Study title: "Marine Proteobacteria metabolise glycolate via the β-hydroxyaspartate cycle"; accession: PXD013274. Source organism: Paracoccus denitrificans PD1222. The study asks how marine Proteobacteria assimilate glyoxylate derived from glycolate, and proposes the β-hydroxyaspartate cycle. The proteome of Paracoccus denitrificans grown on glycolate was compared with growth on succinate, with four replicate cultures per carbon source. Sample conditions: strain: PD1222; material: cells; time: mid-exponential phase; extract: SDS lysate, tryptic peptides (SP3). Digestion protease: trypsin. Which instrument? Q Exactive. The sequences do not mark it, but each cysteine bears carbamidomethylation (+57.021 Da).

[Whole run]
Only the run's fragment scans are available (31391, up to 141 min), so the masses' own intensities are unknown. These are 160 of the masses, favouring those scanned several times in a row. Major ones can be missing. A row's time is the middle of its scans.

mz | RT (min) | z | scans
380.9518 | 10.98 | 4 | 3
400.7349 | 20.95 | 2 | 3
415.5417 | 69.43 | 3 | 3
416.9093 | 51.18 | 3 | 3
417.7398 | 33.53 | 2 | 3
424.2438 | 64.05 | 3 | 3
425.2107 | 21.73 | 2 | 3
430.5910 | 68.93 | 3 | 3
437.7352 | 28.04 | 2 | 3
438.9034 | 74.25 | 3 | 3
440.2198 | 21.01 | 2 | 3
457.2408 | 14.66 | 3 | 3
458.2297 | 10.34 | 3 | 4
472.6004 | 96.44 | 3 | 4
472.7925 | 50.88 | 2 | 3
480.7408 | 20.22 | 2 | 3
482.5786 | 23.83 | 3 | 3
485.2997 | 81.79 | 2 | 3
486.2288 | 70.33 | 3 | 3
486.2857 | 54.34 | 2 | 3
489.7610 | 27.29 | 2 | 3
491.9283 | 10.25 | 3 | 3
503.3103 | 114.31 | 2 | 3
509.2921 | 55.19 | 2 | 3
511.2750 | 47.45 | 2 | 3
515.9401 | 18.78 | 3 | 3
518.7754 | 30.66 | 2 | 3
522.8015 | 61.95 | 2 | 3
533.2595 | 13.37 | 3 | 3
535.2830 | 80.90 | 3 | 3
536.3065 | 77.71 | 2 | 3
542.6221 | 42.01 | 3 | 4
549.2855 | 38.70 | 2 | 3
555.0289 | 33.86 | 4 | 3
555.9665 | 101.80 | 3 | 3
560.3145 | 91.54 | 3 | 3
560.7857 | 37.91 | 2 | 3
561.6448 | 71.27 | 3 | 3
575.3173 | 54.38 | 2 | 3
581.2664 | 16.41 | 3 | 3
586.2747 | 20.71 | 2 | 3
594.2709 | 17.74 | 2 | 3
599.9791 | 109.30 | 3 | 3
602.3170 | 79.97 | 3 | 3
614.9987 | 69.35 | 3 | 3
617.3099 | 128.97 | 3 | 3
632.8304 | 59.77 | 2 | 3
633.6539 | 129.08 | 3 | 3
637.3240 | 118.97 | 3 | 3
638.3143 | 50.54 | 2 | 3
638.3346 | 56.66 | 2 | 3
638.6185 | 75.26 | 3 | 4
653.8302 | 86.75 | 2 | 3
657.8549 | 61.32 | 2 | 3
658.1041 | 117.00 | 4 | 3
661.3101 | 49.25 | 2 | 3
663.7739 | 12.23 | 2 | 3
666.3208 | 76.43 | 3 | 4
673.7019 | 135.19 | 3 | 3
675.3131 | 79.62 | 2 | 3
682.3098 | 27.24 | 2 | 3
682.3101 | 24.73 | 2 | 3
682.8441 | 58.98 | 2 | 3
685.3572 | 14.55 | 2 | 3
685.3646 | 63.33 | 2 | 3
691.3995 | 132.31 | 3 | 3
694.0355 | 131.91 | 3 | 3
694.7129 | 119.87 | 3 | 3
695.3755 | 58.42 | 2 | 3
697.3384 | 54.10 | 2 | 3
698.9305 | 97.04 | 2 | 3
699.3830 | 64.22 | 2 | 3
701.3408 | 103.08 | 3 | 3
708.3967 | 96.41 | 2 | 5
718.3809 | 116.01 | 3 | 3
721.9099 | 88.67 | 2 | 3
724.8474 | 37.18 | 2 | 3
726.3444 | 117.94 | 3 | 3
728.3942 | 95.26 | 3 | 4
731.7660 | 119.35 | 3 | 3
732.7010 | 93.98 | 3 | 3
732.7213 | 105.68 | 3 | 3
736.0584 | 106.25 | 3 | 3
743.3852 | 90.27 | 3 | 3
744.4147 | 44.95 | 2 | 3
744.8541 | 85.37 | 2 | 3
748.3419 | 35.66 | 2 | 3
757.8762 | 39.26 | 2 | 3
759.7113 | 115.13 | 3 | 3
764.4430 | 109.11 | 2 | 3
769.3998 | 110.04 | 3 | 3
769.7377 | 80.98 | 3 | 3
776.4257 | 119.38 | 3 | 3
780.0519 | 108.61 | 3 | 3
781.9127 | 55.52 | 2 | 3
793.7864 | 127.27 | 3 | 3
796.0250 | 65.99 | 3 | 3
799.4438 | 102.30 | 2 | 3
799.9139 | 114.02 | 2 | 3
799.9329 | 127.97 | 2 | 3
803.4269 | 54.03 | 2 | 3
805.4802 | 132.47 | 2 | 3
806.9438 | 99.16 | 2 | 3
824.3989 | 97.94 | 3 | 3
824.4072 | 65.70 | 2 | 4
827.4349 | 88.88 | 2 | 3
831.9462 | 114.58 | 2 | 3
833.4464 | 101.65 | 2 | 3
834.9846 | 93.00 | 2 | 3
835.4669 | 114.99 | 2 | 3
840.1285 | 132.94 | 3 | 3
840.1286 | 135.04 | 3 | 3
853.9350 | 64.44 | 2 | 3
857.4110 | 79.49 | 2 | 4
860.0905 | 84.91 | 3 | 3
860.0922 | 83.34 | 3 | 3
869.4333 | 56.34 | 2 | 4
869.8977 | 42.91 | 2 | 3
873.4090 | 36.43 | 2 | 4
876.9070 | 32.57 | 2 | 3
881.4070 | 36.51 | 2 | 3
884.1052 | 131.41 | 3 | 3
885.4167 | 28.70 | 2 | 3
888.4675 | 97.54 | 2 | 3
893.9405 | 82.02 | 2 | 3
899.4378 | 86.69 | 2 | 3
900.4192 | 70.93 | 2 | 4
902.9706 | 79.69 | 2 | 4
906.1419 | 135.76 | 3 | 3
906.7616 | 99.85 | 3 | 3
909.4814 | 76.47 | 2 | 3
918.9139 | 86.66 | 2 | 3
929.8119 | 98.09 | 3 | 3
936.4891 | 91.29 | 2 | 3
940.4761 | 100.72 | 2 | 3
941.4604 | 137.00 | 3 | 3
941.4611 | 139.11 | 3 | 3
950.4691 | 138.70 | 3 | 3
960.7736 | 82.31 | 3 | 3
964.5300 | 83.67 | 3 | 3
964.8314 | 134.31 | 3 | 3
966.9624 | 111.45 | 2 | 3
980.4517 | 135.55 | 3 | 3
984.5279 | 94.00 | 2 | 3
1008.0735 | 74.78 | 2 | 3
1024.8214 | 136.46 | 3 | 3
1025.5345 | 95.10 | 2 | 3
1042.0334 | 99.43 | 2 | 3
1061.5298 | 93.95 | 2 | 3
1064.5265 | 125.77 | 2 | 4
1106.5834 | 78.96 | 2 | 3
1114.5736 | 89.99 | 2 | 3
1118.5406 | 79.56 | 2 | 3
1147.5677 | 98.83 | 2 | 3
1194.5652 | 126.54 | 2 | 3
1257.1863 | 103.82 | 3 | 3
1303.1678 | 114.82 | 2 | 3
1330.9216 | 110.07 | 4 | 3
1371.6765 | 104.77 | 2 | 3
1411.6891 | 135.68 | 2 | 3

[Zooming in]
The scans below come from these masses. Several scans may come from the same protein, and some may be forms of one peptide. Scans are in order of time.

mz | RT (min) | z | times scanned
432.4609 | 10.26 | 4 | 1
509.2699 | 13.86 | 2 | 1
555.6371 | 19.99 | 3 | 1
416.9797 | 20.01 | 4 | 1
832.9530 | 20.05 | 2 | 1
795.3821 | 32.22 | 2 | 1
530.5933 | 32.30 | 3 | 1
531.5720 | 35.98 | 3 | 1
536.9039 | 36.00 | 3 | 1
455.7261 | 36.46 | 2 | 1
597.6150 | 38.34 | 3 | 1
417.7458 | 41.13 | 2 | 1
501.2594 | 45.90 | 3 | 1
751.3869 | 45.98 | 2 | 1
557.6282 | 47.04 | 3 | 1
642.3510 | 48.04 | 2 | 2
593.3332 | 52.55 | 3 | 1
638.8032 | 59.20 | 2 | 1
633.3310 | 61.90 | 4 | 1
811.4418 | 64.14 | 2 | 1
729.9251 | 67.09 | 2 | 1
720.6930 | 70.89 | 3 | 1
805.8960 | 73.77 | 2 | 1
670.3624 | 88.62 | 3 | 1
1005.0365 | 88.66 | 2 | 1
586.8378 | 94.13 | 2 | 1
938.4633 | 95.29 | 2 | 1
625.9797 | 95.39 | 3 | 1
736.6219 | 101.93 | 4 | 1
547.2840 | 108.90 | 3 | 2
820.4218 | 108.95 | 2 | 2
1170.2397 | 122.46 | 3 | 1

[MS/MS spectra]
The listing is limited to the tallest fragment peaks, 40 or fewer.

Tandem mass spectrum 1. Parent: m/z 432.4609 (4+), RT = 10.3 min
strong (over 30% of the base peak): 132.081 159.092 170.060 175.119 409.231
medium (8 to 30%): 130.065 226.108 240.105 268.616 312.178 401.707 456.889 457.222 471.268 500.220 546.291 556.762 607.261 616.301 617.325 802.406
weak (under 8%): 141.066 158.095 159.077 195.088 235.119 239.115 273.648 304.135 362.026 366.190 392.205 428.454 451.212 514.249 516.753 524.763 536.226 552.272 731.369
Peak identities:
y1-NH3 158.095
W immonium 159.092
y1 175.119
int(HG) 195.088
int(HP) 235.119
int(TH) 239.115
y4^2 273.648
y2 312.178
y6^2 366.190
y3-NH3 392.205
y7^2 401.707
y3 409.231
y13^3 456.889
y8-H2O^2 457.222
y15^3 514.249
y9^2 516.753
y4 546.291
y10^2 552.272
y12^2 616.301
y5 617.325
y6 731.369
y7 802.406
Best hit: WATHGAATEANAHPHR
Probability correct: 99%

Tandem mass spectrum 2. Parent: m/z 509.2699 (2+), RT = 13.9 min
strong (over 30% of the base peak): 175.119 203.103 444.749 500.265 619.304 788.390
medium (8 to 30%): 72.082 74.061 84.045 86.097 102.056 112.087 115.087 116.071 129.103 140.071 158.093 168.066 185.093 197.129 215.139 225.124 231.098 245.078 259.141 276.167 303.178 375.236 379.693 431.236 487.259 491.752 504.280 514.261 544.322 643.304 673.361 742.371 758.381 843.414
Peak identities:
V immonium 72.082
T immonium 74.061
E-H2O immonium 84.045
L/I immonium 86.097
a1 102.056
R-NH3 immonium 112.087
y1-NH3 158.093
y1 175.119
a2 215.139
b2-H2O 225.124
int(DE) 245.078
y2-NH3 259.141
y2 276.167
y3 375.236
y6-NH3^2 379.693
y7^2 444.749
prec-H2O^2 500.265
y4 504.280
b4 514.261
y5 619.304
b5 643.304
b6 742.371
y6-NH3 758.381
b7 843.414
Best hit: ELRDEVTR
Probability correct: 99%
Probably mixed in: TEDEIQAGR (2+, m/z 509.74): b2 231.098, y3 303.178, y4 431.236, y5 544.322, y6 673.361, y7 788.390

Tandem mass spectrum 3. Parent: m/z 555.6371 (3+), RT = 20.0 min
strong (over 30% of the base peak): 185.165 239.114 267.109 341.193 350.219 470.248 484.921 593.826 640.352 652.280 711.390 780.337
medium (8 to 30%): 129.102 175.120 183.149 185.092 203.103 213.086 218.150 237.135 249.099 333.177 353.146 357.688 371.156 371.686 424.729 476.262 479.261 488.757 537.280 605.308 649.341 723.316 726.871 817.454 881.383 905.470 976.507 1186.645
Peak identities:
y1 175.120
a2 185.165
int(VH) 237.135
int(HT) 239.114
int(HE-H2O) 249.099
int(HE) 267.109
b3 350.219
y8^2 424.729
y4 470.248
int(PLAGH) 476.262
b4 479.261
y14^3 484.921
y10^2 488.757
y12^2 593.826
y6 640.352
y13-H2O^2 649.341
y7 711.390
y14^2 726.871
b8 817.454
y9 905.470
y10 976.507
y12 1186.645
Best hit: LVHEPLAGHAGIGHTR
Probability correct: 99%
Probably mixed in: ETTGAGMMDAK (2+, m/z 556.24): y2 218.150, y3 333.177, y6 652.280, y7 723.316, y8 780.337, y9 881.383

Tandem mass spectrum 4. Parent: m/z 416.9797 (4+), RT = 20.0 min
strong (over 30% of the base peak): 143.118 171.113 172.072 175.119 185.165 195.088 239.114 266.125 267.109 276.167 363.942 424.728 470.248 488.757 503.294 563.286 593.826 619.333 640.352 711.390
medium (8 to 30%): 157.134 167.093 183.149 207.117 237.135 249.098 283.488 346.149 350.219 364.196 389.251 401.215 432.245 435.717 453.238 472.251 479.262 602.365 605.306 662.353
The same neutral mass as scan 3, at another charge and at about the same time. The peaks in common include scan 3's b4, y1, y4, y6, y7, y8^2, y10^2 and y12^2.
Peak identities:
int(GI-CO) 143.118
int(GH-CO) 167.093
int(GI) 171.113
y1 175.119
a2 185.165
int(GH) 195.088
y3^2 207.117
int(VH) 237.135
int(HT) 239.114
int(HE-H2O) 249.098
int(AGH) 266.125
int(HE) 267.109
y2 276.167
y8^3 283.488
b3 350.219
y14^4 363.942
y14^4 M+1 364.196
y8^2 424.728
y9^2 453.238
y4 470.248
b4 479.262
y10^2 488.757
y12^2 593.826
y6 640.352
y7 711.390
Best hit: LVHEPLAGHAGIGHTR
Probability correct: 99%

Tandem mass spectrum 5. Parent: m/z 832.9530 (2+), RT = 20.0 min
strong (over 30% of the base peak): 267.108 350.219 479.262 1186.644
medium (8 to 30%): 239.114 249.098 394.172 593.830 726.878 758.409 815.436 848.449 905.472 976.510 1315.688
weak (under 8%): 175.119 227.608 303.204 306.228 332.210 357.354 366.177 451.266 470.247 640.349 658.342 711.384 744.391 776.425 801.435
Same neutral mass as scan 4, at another charge and at about the same time. Recurring here: scan 4's b3, b4, y1, y4, y6, y7 and y12^2.
Peak identities:
y1 175.119
int(HT) 239.114
int(HE-H2O) 249.098
int(HE) 267.108
b3-H2O 332.210
b3 350.219
int(VHE) 366.177
a4 451.266
y4 470.247
b4 479.262
y12^2 593.830
y6 640.349
y13^2 658.342
y7 711.384
y14^2 726.878
y8 848.449
y9 905.472
y10 976.510
y12 1186.644
y13 1315.688
Best hit: LVHEPLAGHAGIGHTR
Probability correct: 99%

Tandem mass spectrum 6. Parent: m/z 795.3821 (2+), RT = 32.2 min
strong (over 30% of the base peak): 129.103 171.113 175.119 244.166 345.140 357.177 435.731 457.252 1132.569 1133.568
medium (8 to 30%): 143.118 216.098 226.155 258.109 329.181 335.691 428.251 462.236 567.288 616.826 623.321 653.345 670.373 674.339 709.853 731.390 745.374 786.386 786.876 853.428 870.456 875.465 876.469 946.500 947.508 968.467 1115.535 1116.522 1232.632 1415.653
Peak identities:
y1 175.119
b3 216.098
int(GAE) 258.109
b4 345.140
y8^2 435.731
y4 457.252
y11^2 623.321
y6-NH3 653.345
y6 670.373
prec-H2O^2 786.386
prec-NH3^2 786.876
y8-NH3 853.428
y8 870.456
b14 1415.653
Best hit: SGAEIFDAEGRPANR
Probability correct: 90%

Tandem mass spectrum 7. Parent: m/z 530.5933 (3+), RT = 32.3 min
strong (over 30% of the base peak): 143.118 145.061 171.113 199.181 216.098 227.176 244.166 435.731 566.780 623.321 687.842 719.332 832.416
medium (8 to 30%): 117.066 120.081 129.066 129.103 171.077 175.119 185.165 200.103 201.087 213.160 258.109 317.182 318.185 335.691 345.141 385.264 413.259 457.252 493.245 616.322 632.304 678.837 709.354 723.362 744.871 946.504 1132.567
Same neutral mass as scan 6, in a different charge state and at about the same time. The peaks in common include scan 6's b3, b4, y1, y4, y8^2 and y11^2.
Peak identities:
a2 117.066
F immonium 120.081
int(GA) 129.066
b2 145.061
y1 175.119
int(AE) 201.087
b3 216.098
int(GAE) 258.109
y6^2 335.691
b4 345.141
y8^2 435.731
y4 457.252
y9^2 493.245
y10^2 566.780
y11^2 623.321
y12-H2O^2 678.837
y12^2 687.842
y13^2 723.362
Best hit: SGAEIFDAEGRPANR
Probability correct: 99%

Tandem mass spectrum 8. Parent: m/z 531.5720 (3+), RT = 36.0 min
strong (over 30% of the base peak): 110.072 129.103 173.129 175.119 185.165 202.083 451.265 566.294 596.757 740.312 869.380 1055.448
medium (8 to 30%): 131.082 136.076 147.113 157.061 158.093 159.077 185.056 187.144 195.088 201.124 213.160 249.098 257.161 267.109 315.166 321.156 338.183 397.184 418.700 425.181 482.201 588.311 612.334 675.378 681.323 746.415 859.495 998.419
Peak identities:
H immonium 110.072
int(SA-CO) 131.082
Y immonium 136.076
y1-NH3 158.093
int(SA) 159.077
a2 173.129
y1 175.119
int(HG) 195.088
b2 201.124
int(EH-H2O) 249.098
int(EH) 267.109
y2-NH3 321.156
y2 338.183
int(SAEH) 425.181
y3 451.265
y4 566.294
y10^2 596.757
y5 681.323
y13^2 740.312
y7 869.380
y8 998.419
y9 1055.448
Best hit: ISAEHGEGMDDLYR
Probability correct: 99%

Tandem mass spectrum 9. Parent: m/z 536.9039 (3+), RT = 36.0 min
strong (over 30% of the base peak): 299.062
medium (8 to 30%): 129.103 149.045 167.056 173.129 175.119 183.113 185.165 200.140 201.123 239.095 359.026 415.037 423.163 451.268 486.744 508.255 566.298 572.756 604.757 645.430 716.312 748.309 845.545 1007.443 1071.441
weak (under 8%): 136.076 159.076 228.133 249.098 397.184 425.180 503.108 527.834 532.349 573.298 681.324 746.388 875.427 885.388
Compared with scan 8, the neutral mass is about 16.00 Da heavier. Shared peaks include scan 8's b2, y1, y3, y4 and y5. Shifted by that mass, divided by the ion's charge: that scan's y7 to 885.388, y9 to 1071.441, y10^2 to 604.757, y13^2 to 748.309.
Peak identities:
Y immonium 136.076
a2 173.129
y1 175.119
b2-H2O 183.113
b2 201.123
int(SAEH) 425.180
y3 451.268
y4 566.298
y10-CH4SO^2 572.756
y10^2 604.757
y5 681.324
y13-CH4SO^2 716.312
y13^2 748.309
y7 885.388
y9-CH4SO 1007.443
y9 1071.441
Best hit: ISAEHGEGM(+15.99)DDLYR
Probability correct: 99%

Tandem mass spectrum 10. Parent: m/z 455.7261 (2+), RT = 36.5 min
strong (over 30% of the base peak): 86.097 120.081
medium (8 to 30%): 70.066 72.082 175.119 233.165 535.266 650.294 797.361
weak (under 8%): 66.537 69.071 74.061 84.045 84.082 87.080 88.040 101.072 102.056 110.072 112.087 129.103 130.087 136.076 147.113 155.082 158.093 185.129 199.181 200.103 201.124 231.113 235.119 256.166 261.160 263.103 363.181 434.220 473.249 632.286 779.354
Peak identities:
T immonium 74.061
L/I immonium 86.097
D immonium 88.040
R-NH3 immonium 112.087
F immonium 120.081
y1-NH3 158.093
y1 175.119
a2 233.165
b2 261.160
int(FD) 263.103
y3 363.181
y4 434.220
y5 535.266
y6-H2O 632.286
y6 650.294
y7-H2O 779.354
y7 797.361
Best hit: IFDTAGMR
Probability correct: 99%

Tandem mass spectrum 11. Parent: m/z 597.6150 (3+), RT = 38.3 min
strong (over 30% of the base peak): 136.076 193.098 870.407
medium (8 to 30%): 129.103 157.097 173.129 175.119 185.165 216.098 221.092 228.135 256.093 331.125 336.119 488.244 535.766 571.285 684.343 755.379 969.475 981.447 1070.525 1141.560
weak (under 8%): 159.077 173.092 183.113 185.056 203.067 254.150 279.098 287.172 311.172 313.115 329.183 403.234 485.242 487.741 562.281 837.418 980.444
Peak identities:
int(GV-CO) 129.103
Y immonium 136.076
int(GV) 157.097
int(SA) 159.077
int(AT) 173.092
y1 175.119
int(DS-H2O) 185.056
a2 193.098
int(DS) 203.067
int(SAG) 216.098
b2 221.092
int(AGV) 228.135
int(YD) 279.098
int(GVAT) 329.183
int(DSAG) 331.125
b3 336.119
y3 403.234
y9^2 485.242
y10^2 535.766
y11-H2O^2 562.281
y11^2 571.285
y6 684.343
y7 755.379
y8 870.407
y9 969.475
y10 1070.525
y11 1141.560
Best hit: GYDSAGVATVDASGHLDR
Probability correct: 99%

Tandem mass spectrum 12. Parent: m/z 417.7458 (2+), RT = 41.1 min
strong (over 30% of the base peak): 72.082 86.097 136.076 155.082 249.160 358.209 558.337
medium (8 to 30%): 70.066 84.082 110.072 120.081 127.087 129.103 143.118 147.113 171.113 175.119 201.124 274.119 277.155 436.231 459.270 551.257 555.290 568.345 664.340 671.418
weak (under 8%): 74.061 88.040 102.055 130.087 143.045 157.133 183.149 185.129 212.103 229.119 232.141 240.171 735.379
Peak identities:
V immonium 72.082
L/I immonium 86.097
Y immonium 136.076
int(GL-CO) 143.118
int(GL) 171.113
y1 175.119
a2 249.160
b2 277.155
b3-H2O 358.209
y4 459.270
y5 558.337
y6 671.418
Best hit: YLVNGLR
Probability correct: 95%

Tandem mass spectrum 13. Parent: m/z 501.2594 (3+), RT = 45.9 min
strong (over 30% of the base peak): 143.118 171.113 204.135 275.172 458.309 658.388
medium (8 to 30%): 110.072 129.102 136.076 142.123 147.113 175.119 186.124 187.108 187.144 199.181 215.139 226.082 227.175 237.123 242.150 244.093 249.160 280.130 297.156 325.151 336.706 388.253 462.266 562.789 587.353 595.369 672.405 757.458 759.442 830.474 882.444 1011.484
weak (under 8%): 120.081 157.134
Peak identities:
H immonium 110.072
Y immonium 136.076
y1 175.119
a2 187.144
b2 215.139
y4 458.309
y10^2 562.789
y5 595.369
y8 882.444
y9 1011.484
Best hit: ITYLEDGDHAVIR
Probability correct: 99%

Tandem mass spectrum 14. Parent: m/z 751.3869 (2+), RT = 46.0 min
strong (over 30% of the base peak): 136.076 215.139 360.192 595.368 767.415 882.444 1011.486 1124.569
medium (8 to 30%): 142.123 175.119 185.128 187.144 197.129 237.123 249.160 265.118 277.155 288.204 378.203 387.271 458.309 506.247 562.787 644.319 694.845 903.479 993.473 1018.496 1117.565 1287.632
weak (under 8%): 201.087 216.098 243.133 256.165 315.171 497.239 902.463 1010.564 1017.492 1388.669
The same neutral mass as scan 13, in a different charge state and at about the same time. Recurring here: scan 13's b2, y1, y4, y5, y8, y9 and y10^2.
Peak identities:
Y immonium 136.076
y1 175.119
a2 187.144
b2-H2O 197.129
b2 215.139
int(TY-CO) 237.123
int(LE) 243.133
int(YL-CO) 249.160
int(TY) 265.118
int(YL) 277.155
y2 288.204
b3-H2O 360.192
b3 378.203
y3 387.271
y4 458.309
y9-H2O^2 497.239
y9^2 506.247
y10^2 562.787
y5 595.368
y11^2 644.319
y12^2 694.845
y7 767.415
y8 882.444
y9-H2O 993.473
y9 1011.486
y10 1124.569
y11 1287.632
y12 1388.669
Best hit: ITYLEDGDHAVIR
Probability correct: 99%

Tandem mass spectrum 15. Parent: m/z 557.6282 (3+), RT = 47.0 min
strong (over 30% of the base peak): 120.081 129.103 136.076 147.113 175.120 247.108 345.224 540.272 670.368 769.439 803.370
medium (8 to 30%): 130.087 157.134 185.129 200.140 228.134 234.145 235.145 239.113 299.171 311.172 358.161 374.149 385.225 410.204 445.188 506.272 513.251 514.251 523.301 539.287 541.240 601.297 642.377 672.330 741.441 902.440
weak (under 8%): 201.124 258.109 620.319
Peak identities:
F immonium 120.081
y1-H2O 129.103
y1-NH3 130.087
y1 147.113
b7^2 385.225
b5-NH3 506.272
b5 523.301
y5 601.297
a6 642.377
b6 670.368
y6 672.330
a7 741.441
b7 769.439
y7 803.370
y8 902.440
Best hit: TRPPAFVVMATHTDK
Probability correct: 99%

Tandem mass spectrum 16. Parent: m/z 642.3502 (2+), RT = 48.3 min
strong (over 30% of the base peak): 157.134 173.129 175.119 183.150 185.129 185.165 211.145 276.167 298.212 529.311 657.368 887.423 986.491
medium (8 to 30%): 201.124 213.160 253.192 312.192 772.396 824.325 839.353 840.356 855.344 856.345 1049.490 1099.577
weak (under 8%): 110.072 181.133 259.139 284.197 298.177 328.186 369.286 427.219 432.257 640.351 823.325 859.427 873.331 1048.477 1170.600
Peak identities:
a2 157.134
int(VT-CO) 173.129
y1 175.119
b2 185.129
int(LV-CO) 185.165
int(VT) 201.124
int(LV) 213.160
y2-NH3 259.139
y2 276.167
int(ALV) 284.197
b3 298.212
int(LVD) 328.186
y4 432.257
y5 529.311
y6 657.368
y7 772.396
y8 887.423
y9 986.491
y10 1099.577
Best hit: LALVDDQPGVTR
Probability correct: 99%

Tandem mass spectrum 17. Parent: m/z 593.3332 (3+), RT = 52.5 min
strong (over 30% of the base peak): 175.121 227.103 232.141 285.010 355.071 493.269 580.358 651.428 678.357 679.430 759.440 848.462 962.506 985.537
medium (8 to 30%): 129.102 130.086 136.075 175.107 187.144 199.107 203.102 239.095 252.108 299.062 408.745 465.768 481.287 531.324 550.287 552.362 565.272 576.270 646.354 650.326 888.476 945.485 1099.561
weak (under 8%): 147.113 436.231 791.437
Peak identities:
y1 175.121
b5-H2O^2 232.141
int(HN) 252.108
b8^2 408.745
y3 436.231
b9^2 465.768
b5 481.287
y9^2 550.287
a6 552.362
y4 565.272
b6 580.358
a7 651.428
y5 678.357
b7 679.430
y6 791.437
y7 848.462
y8-NH3 945.485
y8 962.506
y9 1099.561
Best hit: RGPVAVVHNGIIENFR
Probability correct: 99%

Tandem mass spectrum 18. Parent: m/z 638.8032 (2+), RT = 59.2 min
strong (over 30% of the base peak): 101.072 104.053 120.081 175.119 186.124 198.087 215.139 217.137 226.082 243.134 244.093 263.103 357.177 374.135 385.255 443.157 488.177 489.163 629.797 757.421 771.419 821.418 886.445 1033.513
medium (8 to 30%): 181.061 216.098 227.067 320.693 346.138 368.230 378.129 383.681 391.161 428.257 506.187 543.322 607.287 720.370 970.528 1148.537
Peak identities:
a1 101.072
M immonium 104.053
F immonium 120.081
y1 175.119
a2 216.098
b2-H2O 226.082
b2-NH3 227.067
b2 244.093
int(DF) 263.103
y6^2 320.693
y3-NH3 368.230
b3-NH3 374.135
int(DFD) 378.129
y3 385.255
b3 391.161
b4-H2O 488.177
b4-NH3 489.163
b4 506.187
y5 543.322
prec-H2O^2 629.797
y7 771.419
y8 886.445
y9 1033.513
y10 1148.537
Best hit: QDFDMPGTPIR
Probability correct: 99%

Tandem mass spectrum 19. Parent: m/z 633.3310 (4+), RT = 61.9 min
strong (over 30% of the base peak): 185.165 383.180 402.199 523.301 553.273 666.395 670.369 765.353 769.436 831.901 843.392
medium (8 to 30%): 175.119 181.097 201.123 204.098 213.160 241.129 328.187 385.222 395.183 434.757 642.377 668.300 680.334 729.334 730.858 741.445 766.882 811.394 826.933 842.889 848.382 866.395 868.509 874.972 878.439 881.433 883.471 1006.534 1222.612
Against scan 15, this peptide measures about 859.43 Da heavier. The peaks in common include that scan's b5, b6, b7 and b7^2. Moved by the same mass: scan 15's y1 to 1006.534 (y8 here).
Peak identities:
y1 175.119
b2-NH3 241.129
y6^2 383.180
b7^2 385.222
b8^2 434.757
b5 523.301
y4 553.273
a6 642.377
y5 668.300
b6 670.369
y11^2 680.334
y12^2 730.858
a7 741.445
y6 765.353
b7 769.436
b15^2 826.933
y14^2 831.901
b8 868.509
y7 878.439
y15^2 881.433
b16^2 883.471
y8 1006.534
y10 1222.612
Best hit: TRPPAFVVMATHTDKLPDSYQR
Probability correct: 90%

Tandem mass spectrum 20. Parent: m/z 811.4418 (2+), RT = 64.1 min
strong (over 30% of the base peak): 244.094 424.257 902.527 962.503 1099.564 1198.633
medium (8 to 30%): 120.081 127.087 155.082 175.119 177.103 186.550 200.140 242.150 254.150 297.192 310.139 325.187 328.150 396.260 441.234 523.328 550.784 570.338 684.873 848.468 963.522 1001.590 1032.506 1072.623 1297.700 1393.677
Against scan 17, the neutral mass is about 156.11 Da lighter. Recurring here: that scan's y1, y7, y8 and y9. Shifted by that mass: scan 17's b5 to 325.187 (b4 here), b6 to 424.257 (b5 here), b7 to 523.328 (b6 here).
Peak identities:
F immonium 120.081
a2 127.087
b2 155.082
y1 175.119
int(EN) 244.094
b3 254.150
a4 297.192
b4 325.187
a5 396.260
b5 424.257
b6 523.328
y12^2 684.873
y7 848.468
y8 962.503
y9 1099.564
y10 1198.633
y11 1297.700
Best hit: GPVAVVHNGIIENFR
Probability correct: 99%

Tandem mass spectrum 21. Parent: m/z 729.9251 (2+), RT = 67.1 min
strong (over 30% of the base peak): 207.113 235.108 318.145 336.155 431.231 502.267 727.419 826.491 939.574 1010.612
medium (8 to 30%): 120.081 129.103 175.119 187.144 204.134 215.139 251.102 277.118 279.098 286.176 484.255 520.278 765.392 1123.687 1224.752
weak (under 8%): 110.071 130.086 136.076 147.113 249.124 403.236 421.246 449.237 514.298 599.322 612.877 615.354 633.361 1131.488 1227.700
Peak identities:
F immonium 120.081
y1-H2O 129.103
y1-NH3 130.086
y1 147.113
int(TL-CO) 187.144
y2 204.134
a2 207.113
int(TL) 215.139
b2 235.108
int(FT) 249.124
y3-NH3 286.176
b3-H2O 318.145
b3 336.155
a4 421.246
b4-H2O 431.231
b4 449.237
b5-H2O 502.267
y5 514.298
b5 520.278
y12^2 612.877
b6-H2O 615.354
b6 633.361
y7 727.419
y8 826.491
y9 939.574
y10 1010.612
y11 1123.687
y12 1224.752
Best hit: SFTLAIVGRPNVGK
Probability correct: 99%

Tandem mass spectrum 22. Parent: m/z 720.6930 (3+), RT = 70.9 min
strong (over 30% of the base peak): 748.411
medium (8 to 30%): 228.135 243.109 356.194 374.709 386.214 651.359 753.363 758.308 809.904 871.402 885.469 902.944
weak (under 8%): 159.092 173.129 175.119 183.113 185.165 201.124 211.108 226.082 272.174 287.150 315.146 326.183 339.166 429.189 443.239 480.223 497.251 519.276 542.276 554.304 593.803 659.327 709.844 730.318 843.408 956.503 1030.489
Peak identities:
W immonium 159.092
int(LS-CO) 173.129
y1 175.119
int(LS-H2O) 183.113
int(LS) 201.124
b2-NH3 211.108
b2 228.135
int(NQ) 243.109
int(QW-CO) 287.150
int(QW) 315.146
y7^2 326.183
b3-NH3 339.166
b3 356.194
y8^2 374.709
y4 386.214
int(NQW) 429.189
y9^2 443.239
b4 542.276
y6 554.304
y12^2 593.803
y7 651.359
y13^2 659.327
y14^2 709.844
y8 748.411
y15^2 753.363
y16^2 809.904
b15-H2O^2 843.408
y9 885.469
y17^2 902.944
y10 956.503
Best hit: LNQWLSTMTEAHPPPAPGGR
Probability correct: 99%

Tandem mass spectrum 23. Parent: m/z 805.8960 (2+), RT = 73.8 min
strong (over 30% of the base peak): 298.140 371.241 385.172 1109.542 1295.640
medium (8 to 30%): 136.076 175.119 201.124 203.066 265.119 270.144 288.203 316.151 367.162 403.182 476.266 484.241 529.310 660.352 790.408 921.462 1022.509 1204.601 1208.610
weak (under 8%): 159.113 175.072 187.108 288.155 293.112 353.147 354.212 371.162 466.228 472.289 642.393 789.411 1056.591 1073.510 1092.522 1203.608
Peak identities:
int(SV-CO) 159.113
a2 175.072
y1 175.119
int(SV) 187.108
int(SI) 201.124
b2 203.066
a3 288.155
b3-H2O 298.140
b3 316.151
y3-NH3 354.212
y3 371.241
b4-H2O 385.172
b4 403.182
y4 472.289
b5-H2O 484.241
y5 529.310
y6 660.352
y7-H2O 789.411
y8 921.462
y9 1022.509
y10-NH3 1092.522
y10 1109.542
y11 1208.610
y12 1295.640
Best hit: DSISVSTNFMGTPVR
Probability correct: 99%

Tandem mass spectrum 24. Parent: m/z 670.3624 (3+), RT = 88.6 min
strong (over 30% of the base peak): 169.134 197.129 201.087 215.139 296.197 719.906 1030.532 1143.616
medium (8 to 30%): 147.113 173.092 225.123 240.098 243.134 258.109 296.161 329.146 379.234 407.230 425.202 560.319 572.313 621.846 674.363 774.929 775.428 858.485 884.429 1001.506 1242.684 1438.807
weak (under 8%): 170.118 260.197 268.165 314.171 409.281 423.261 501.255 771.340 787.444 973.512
Peak identities:
y1 147.113
int(PV-CO) 169.134
int(AE-CO) 173.092
int(PV) 197.129
int(AE) 201.087
a2 215.139
b2-H2O 225.123
int(EQ-H2O) 240.098
b2 243.134
int(EQ) 258.109
y2 260.197
b3-H2O 296.161
int(PVV) 296.197
b3 314.171
int(AEQ) 329.146
int(PVVL) 409.281
y3 423.261
b4-H2O 425.202
y4 560.319
y10^2 572.313
y11^2 621.846
y5 674.363
y13^2 719.906
y14-H2O^2 774.929
y14-NH3^2 775.428
y6 787.444
y7 858.485
y8 973.512
y9 1030.532
y10 1143.616
y11 1242.684
y13 1438.807
Best hit: EIAEQPVVLGDALNHYIK
Probability correct: 99%

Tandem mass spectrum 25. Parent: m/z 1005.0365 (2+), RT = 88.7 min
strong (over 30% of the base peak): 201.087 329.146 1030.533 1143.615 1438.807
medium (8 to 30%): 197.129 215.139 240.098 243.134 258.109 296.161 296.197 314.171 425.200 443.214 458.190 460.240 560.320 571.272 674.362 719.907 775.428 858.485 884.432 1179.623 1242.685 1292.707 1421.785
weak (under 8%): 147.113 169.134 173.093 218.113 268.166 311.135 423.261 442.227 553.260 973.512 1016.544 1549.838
Same neutral mass as scan 24, in a different charge state and at about the same time. Shared peaks include that scan's y5, y7, y8, y9, y10, y11, y13 and y13^2.
Peak identities:
y1 147.113
int(PV-CO) 169.134
int(AE-CO) 173.093
int(PV) 197.129
int(AE) 201.087
a2 215.139
int(EQ-H2O) 240.098
b2 243.134
int(EQ) 258.109
b3-H2O 296.161
int(PVV) 296.197
int(AEQ-H2O) 311.135
b3 314.171
int(AEQ) 329.146
y3 423.261
b4-H2O 425.200
int(IAEQ) 442.227
b4 443.214
b5-H2O 553.260
y4 560.320
b5 571.272
y5 674.362
y13^2 719.907
y14-NH3^2 775.428
y7 858.485
y8 973.512
y9 1030.533
y10 1143.615
y11 1242.685
y13-NH3 1421.785
y13 1438.807
y14-NH3 1549.838
Best hit: EIAEQPVVLGDALNHYIK
Probability correct: 99%

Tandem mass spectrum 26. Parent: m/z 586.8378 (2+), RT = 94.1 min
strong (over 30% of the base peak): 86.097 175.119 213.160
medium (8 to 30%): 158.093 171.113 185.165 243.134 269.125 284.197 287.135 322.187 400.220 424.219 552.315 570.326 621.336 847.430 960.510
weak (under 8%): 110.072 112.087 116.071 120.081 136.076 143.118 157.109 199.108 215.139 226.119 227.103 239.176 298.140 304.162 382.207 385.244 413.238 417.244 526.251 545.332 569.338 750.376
Peak identities:
L/I immonium 86.097
R-NH3 immonium 112.087
F immonium 120.081
y1-H2O 157.109
y1-NH3 158.093
y1 175.119
a2 185.165
int(PE-CO) 199.108
b2 213.160
int(PE) 227.103
int(PEA) 298.140
y2 322.187
y7^2 424.219
int(PEALD) 526.251
y5 621.336
y6 750.376
y7 847.430
y8 960.510
Best hit: IVLPEALDFR
Probability correct: 99%

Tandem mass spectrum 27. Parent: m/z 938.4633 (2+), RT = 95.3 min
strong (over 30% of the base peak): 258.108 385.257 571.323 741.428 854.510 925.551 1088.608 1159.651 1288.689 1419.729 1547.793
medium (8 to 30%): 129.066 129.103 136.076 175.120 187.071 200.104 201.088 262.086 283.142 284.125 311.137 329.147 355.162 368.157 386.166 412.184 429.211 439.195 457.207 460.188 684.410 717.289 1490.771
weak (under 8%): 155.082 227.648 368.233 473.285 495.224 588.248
Peak identities:
b2 129.066
Y immonium 136.076
y1 175.120
int(GE) 187.071
int(AGA) 200.104
int(EA) 201.088
b3 258.108
int(GEP) 284.125
b4-H2O 311.137
b4 329.147
b5-H2O 368.157
y3-NH3 368.233
y3 385.257
b5 386.166
a6 429.211
b6-H2O 439.195
b6 457.207
y5 571.323
b7 588.248
y6 684.410
b8 717.289
y7 741.428
y8 854.510
y9 925.551
y10 1088.608
y11 1159.651
y12 1288.689
y13 1419.729
y14 1490.771
y15 1547.793
Best hit: AGEAGAMEAYALGLGEPLR
Probability correct: 99%

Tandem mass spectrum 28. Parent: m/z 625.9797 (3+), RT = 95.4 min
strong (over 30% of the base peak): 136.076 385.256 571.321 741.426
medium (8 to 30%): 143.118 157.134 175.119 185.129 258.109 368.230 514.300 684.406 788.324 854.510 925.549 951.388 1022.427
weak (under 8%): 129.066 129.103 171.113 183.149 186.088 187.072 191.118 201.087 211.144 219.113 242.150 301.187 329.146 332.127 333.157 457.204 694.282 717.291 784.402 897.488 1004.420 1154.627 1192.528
The same neutral mass as scan 27, at another charge and at about the same time. The peaks in common include scan 27's b8, y1, y3, y5, y6, y7, y8 and y9.
Peak identities:
b2 129.066
Y immonium 136.076
int(LG-CO) 143.118
int(AL-CO) 157.134
int(LG) 171.113
y1 175.119
int(PL-CO) 183.149
int(AL) 185.129
int(GE) 187.072
int(EA) 201.087
int(PL) 211.144
int(ALG) 242.150
b3 258.109
b4 329.146
int(AME) 332.127
y3-NH3 368.230
y3 385.256
b6 457.204
y4 514.300
y5 571.321
y6 684.406
b8 717.291
y7 741.426
b9 788.324
y8 854.510
y9 925.549
b10 951.388
b11-H2O 1004.420
b11 1022.427
b13 1192.528
Best hit: AGEAGAMEAYALGLGEPLR
Probability correct: 99%

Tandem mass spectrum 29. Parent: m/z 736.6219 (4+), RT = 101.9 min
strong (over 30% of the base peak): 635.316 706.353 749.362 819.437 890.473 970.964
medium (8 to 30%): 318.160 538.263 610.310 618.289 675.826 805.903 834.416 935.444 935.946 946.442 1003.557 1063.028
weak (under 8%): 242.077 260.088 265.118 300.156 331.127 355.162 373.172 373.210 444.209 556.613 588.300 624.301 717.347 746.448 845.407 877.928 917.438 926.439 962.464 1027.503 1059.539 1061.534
Peak identities:
int(GSD-H2O) 242.077
int(GSD) 260.088
int(DAI) 300.156
y5^2 318.160
int(GSDA) 331.127
int(LGSD) 373.172
y4 538.263
b17^3 556.613
b13^2 610.310
y5-NH3 618.289
y5 635.316
b14^2 675.826
y6 706.353
b15^2 749.362
b16^2 805.903
y7 819.437
b17^2 834.416
b18^2 877.928
y8 890.473
b19-H2O^2 926.439
b19^2 935.444
b19^2 M+1 935.946
b20^2 970.964
y9 1003.557
b21^2 1027.503
b22^2 1063.028
Best hit: KGSPLAVGHGEGEMFLGSDAIALAPFTDR
Probability correct: 90%

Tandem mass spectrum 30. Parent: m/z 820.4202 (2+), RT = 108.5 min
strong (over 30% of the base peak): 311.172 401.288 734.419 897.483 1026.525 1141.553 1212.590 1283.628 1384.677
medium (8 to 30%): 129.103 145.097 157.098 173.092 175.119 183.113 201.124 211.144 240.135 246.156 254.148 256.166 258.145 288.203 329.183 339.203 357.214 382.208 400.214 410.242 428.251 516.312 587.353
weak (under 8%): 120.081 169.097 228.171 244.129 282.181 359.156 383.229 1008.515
Peak identities:
F immonium 120.081
a2 129.103
int(TA-CO) 145.097
b2 157.098
int(TA) 173.092
y1 175.119
int(VT-H2O) 183.113
int(VT) 201.124
a3 228.171
int(GVT-H2O) 240.135
int(TAA) 244.129
b3 256.166
int(GVT) 258.145
y2 288.203
int(GVTA) 329.183
b4-H2O 339.203
b4 357.214
int(TAAD) 359.156
y3 401.288
b5-H2O 410.242
b5 428.251
y4 516.312
y5 587.353
y6 734.419
y7 897.483
y8-H2O 1008.515
y8 1026.525
y9 1141.553
y10 1212.590
y11 1283.628
y12 1384.677
Best hit: VGVTAADEYFADILR
Probability correct: 99%

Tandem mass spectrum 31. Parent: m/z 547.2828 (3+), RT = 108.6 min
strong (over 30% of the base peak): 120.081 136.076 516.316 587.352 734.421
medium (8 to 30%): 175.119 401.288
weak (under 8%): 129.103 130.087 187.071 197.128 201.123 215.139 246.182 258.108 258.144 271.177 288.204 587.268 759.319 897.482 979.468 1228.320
The same neutral mass as scan 30, at another charge and at about the same time. Recurring here: scan 30's y1, y2, y3, y4, y5, y6 and y7.
Peak identities:
F immonium 120.081
a2 129.103
Y immonium 136.076
y1 175.119
int(AD) 187.071
int(VT) 201.123
int(AAD) 258.108
int(GVT) 258.144
y2-NH3 271.177
y2 288.204
y3 401.288
y4 516.316
y5 587.352
y6 734.421
y7 897.482
Best hit: VGVTAADEYFADILR
Probability correct: 99%

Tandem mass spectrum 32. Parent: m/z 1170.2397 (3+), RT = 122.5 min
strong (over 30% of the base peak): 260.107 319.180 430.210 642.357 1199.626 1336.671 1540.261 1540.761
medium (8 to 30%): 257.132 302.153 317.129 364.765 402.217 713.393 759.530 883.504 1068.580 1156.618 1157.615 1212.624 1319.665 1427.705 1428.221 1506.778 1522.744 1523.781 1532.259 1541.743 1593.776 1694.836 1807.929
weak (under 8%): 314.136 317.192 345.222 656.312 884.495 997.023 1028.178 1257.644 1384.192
Peak identities:
int(MQ) 260.107
b3 302.153
int(PES) 314.136
int(GMQ) 317.129
y3 317.192
a4 402.217
b4 430.210
y6 642.357
b6 656.312
y7 713.393
y9 883.504
y11 1068.580
y12 1199.626
y25^2 1319.665
y13 1336.671
y14 1522.744
b29^2 1532.259
y29^2 1540.261
y29^2 M+1 1540.761
y15 1593.776
y16 1694.836
y17 1807.929
Best hit: LGMQPESQTDTETVALLTAWHMGQGLAPVEAAR
Probability correct: 99%

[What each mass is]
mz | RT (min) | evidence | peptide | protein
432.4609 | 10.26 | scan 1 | WATHGAATEANAHPHR | glmS
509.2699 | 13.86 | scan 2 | ELRDEVTR | glmS
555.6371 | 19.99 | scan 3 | LVHEPLAGHAGIGHTR | glmS
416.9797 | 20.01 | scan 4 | LVHEPLAGHAGIGHTR | glmS
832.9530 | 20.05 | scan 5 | LVHEPLAGHAGIGHTR | glmS
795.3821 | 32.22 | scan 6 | SGAEIFDAEGRPANR | glmS
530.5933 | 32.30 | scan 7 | SGAEIFDAEGRPANR | glmS
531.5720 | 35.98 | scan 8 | ISAEHGEGMDDLYR | der
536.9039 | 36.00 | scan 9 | ISAEHGEGM(+15.99)DDLYR | der
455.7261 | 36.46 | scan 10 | IFDTAGMR | der
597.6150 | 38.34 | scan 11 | GYDSAGVATVDASGHLDR | glmS
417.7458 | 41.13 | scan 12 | YLVNGLR | der
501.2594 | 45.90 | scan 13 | ITYLEDGDHAVIR | glmS
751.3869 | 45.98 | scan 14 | ITYLEDGDHAVIR | glmS
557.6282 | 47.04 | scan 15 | TRPPAFVVMATHTDK | der
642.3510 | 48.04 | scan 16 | LALVDDQPGVTR | der
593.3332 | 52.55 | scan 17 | RGPVAVVHNGIIENFR | glmS
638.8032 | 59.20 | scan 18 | QDFDMPGTPIR | der
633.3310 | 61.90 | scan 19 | TRPPAFVVMATHTDKLPDSYQR | der
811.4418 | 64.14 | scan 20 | GPVAVVHNGIIENFR | glmS
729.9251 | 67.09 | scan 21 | SFTLAIVGRPNVGK | der
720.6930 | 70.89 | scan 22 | LNQWLSTMTEAHPPPAPGGR | der
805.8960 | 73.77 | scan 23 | DSISVSTNFMGTPVR | der
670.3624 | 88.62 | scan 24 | EIAEQPVVLGDALNHYIK | glmS
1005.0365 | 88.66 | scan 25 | EIAEQPVVLGDALNHYIK | glmS
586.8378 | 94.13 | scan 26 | IVLPEALDFR | glmS
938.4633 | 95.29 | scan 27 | AGEAGAMEAYALGLGEPLR | der
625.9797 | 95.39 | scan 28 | AGEAGAMEAYALGLGEPLR | der
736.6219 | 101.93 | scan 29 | KGSPLAVGHGEGEMFLGSDAIALAPFTDR | glmS
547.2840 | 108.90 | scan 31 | VGVTAADEYFADILR | der
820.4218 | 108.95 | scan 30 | VGVTAADEYFADILR | der
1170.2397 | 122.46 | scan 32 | LGMQPESQTDTETVALLTAWHMGQGLAPVEAAR | glmS

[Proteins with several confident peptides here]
- Scans 1, 2, 3, 4, 5, 6, 7, 11, 13, 14, 17, 20, 24, 25, 26, 29 and 32: 12 peptides of Glutamine--fructose-6-phosphate aminotransferase [isomerizing] (glmS, A1AZN7). These scans cover residues 28-45, 59-147, 175-216, 218-232, 256-273 and 277-286 of its 605 residues.
- Scans 8, 9, 10, 12, 15, 16, 18, 19, 21, 22, 23, 27, 28, 30 and 31: 12 peptides of GTPase Der (der, A1B4S0). These scans cover residues 2-15, 27-38, 94-108, 125-157, 235-257, 382-401 and 413-452 of its 489 residues.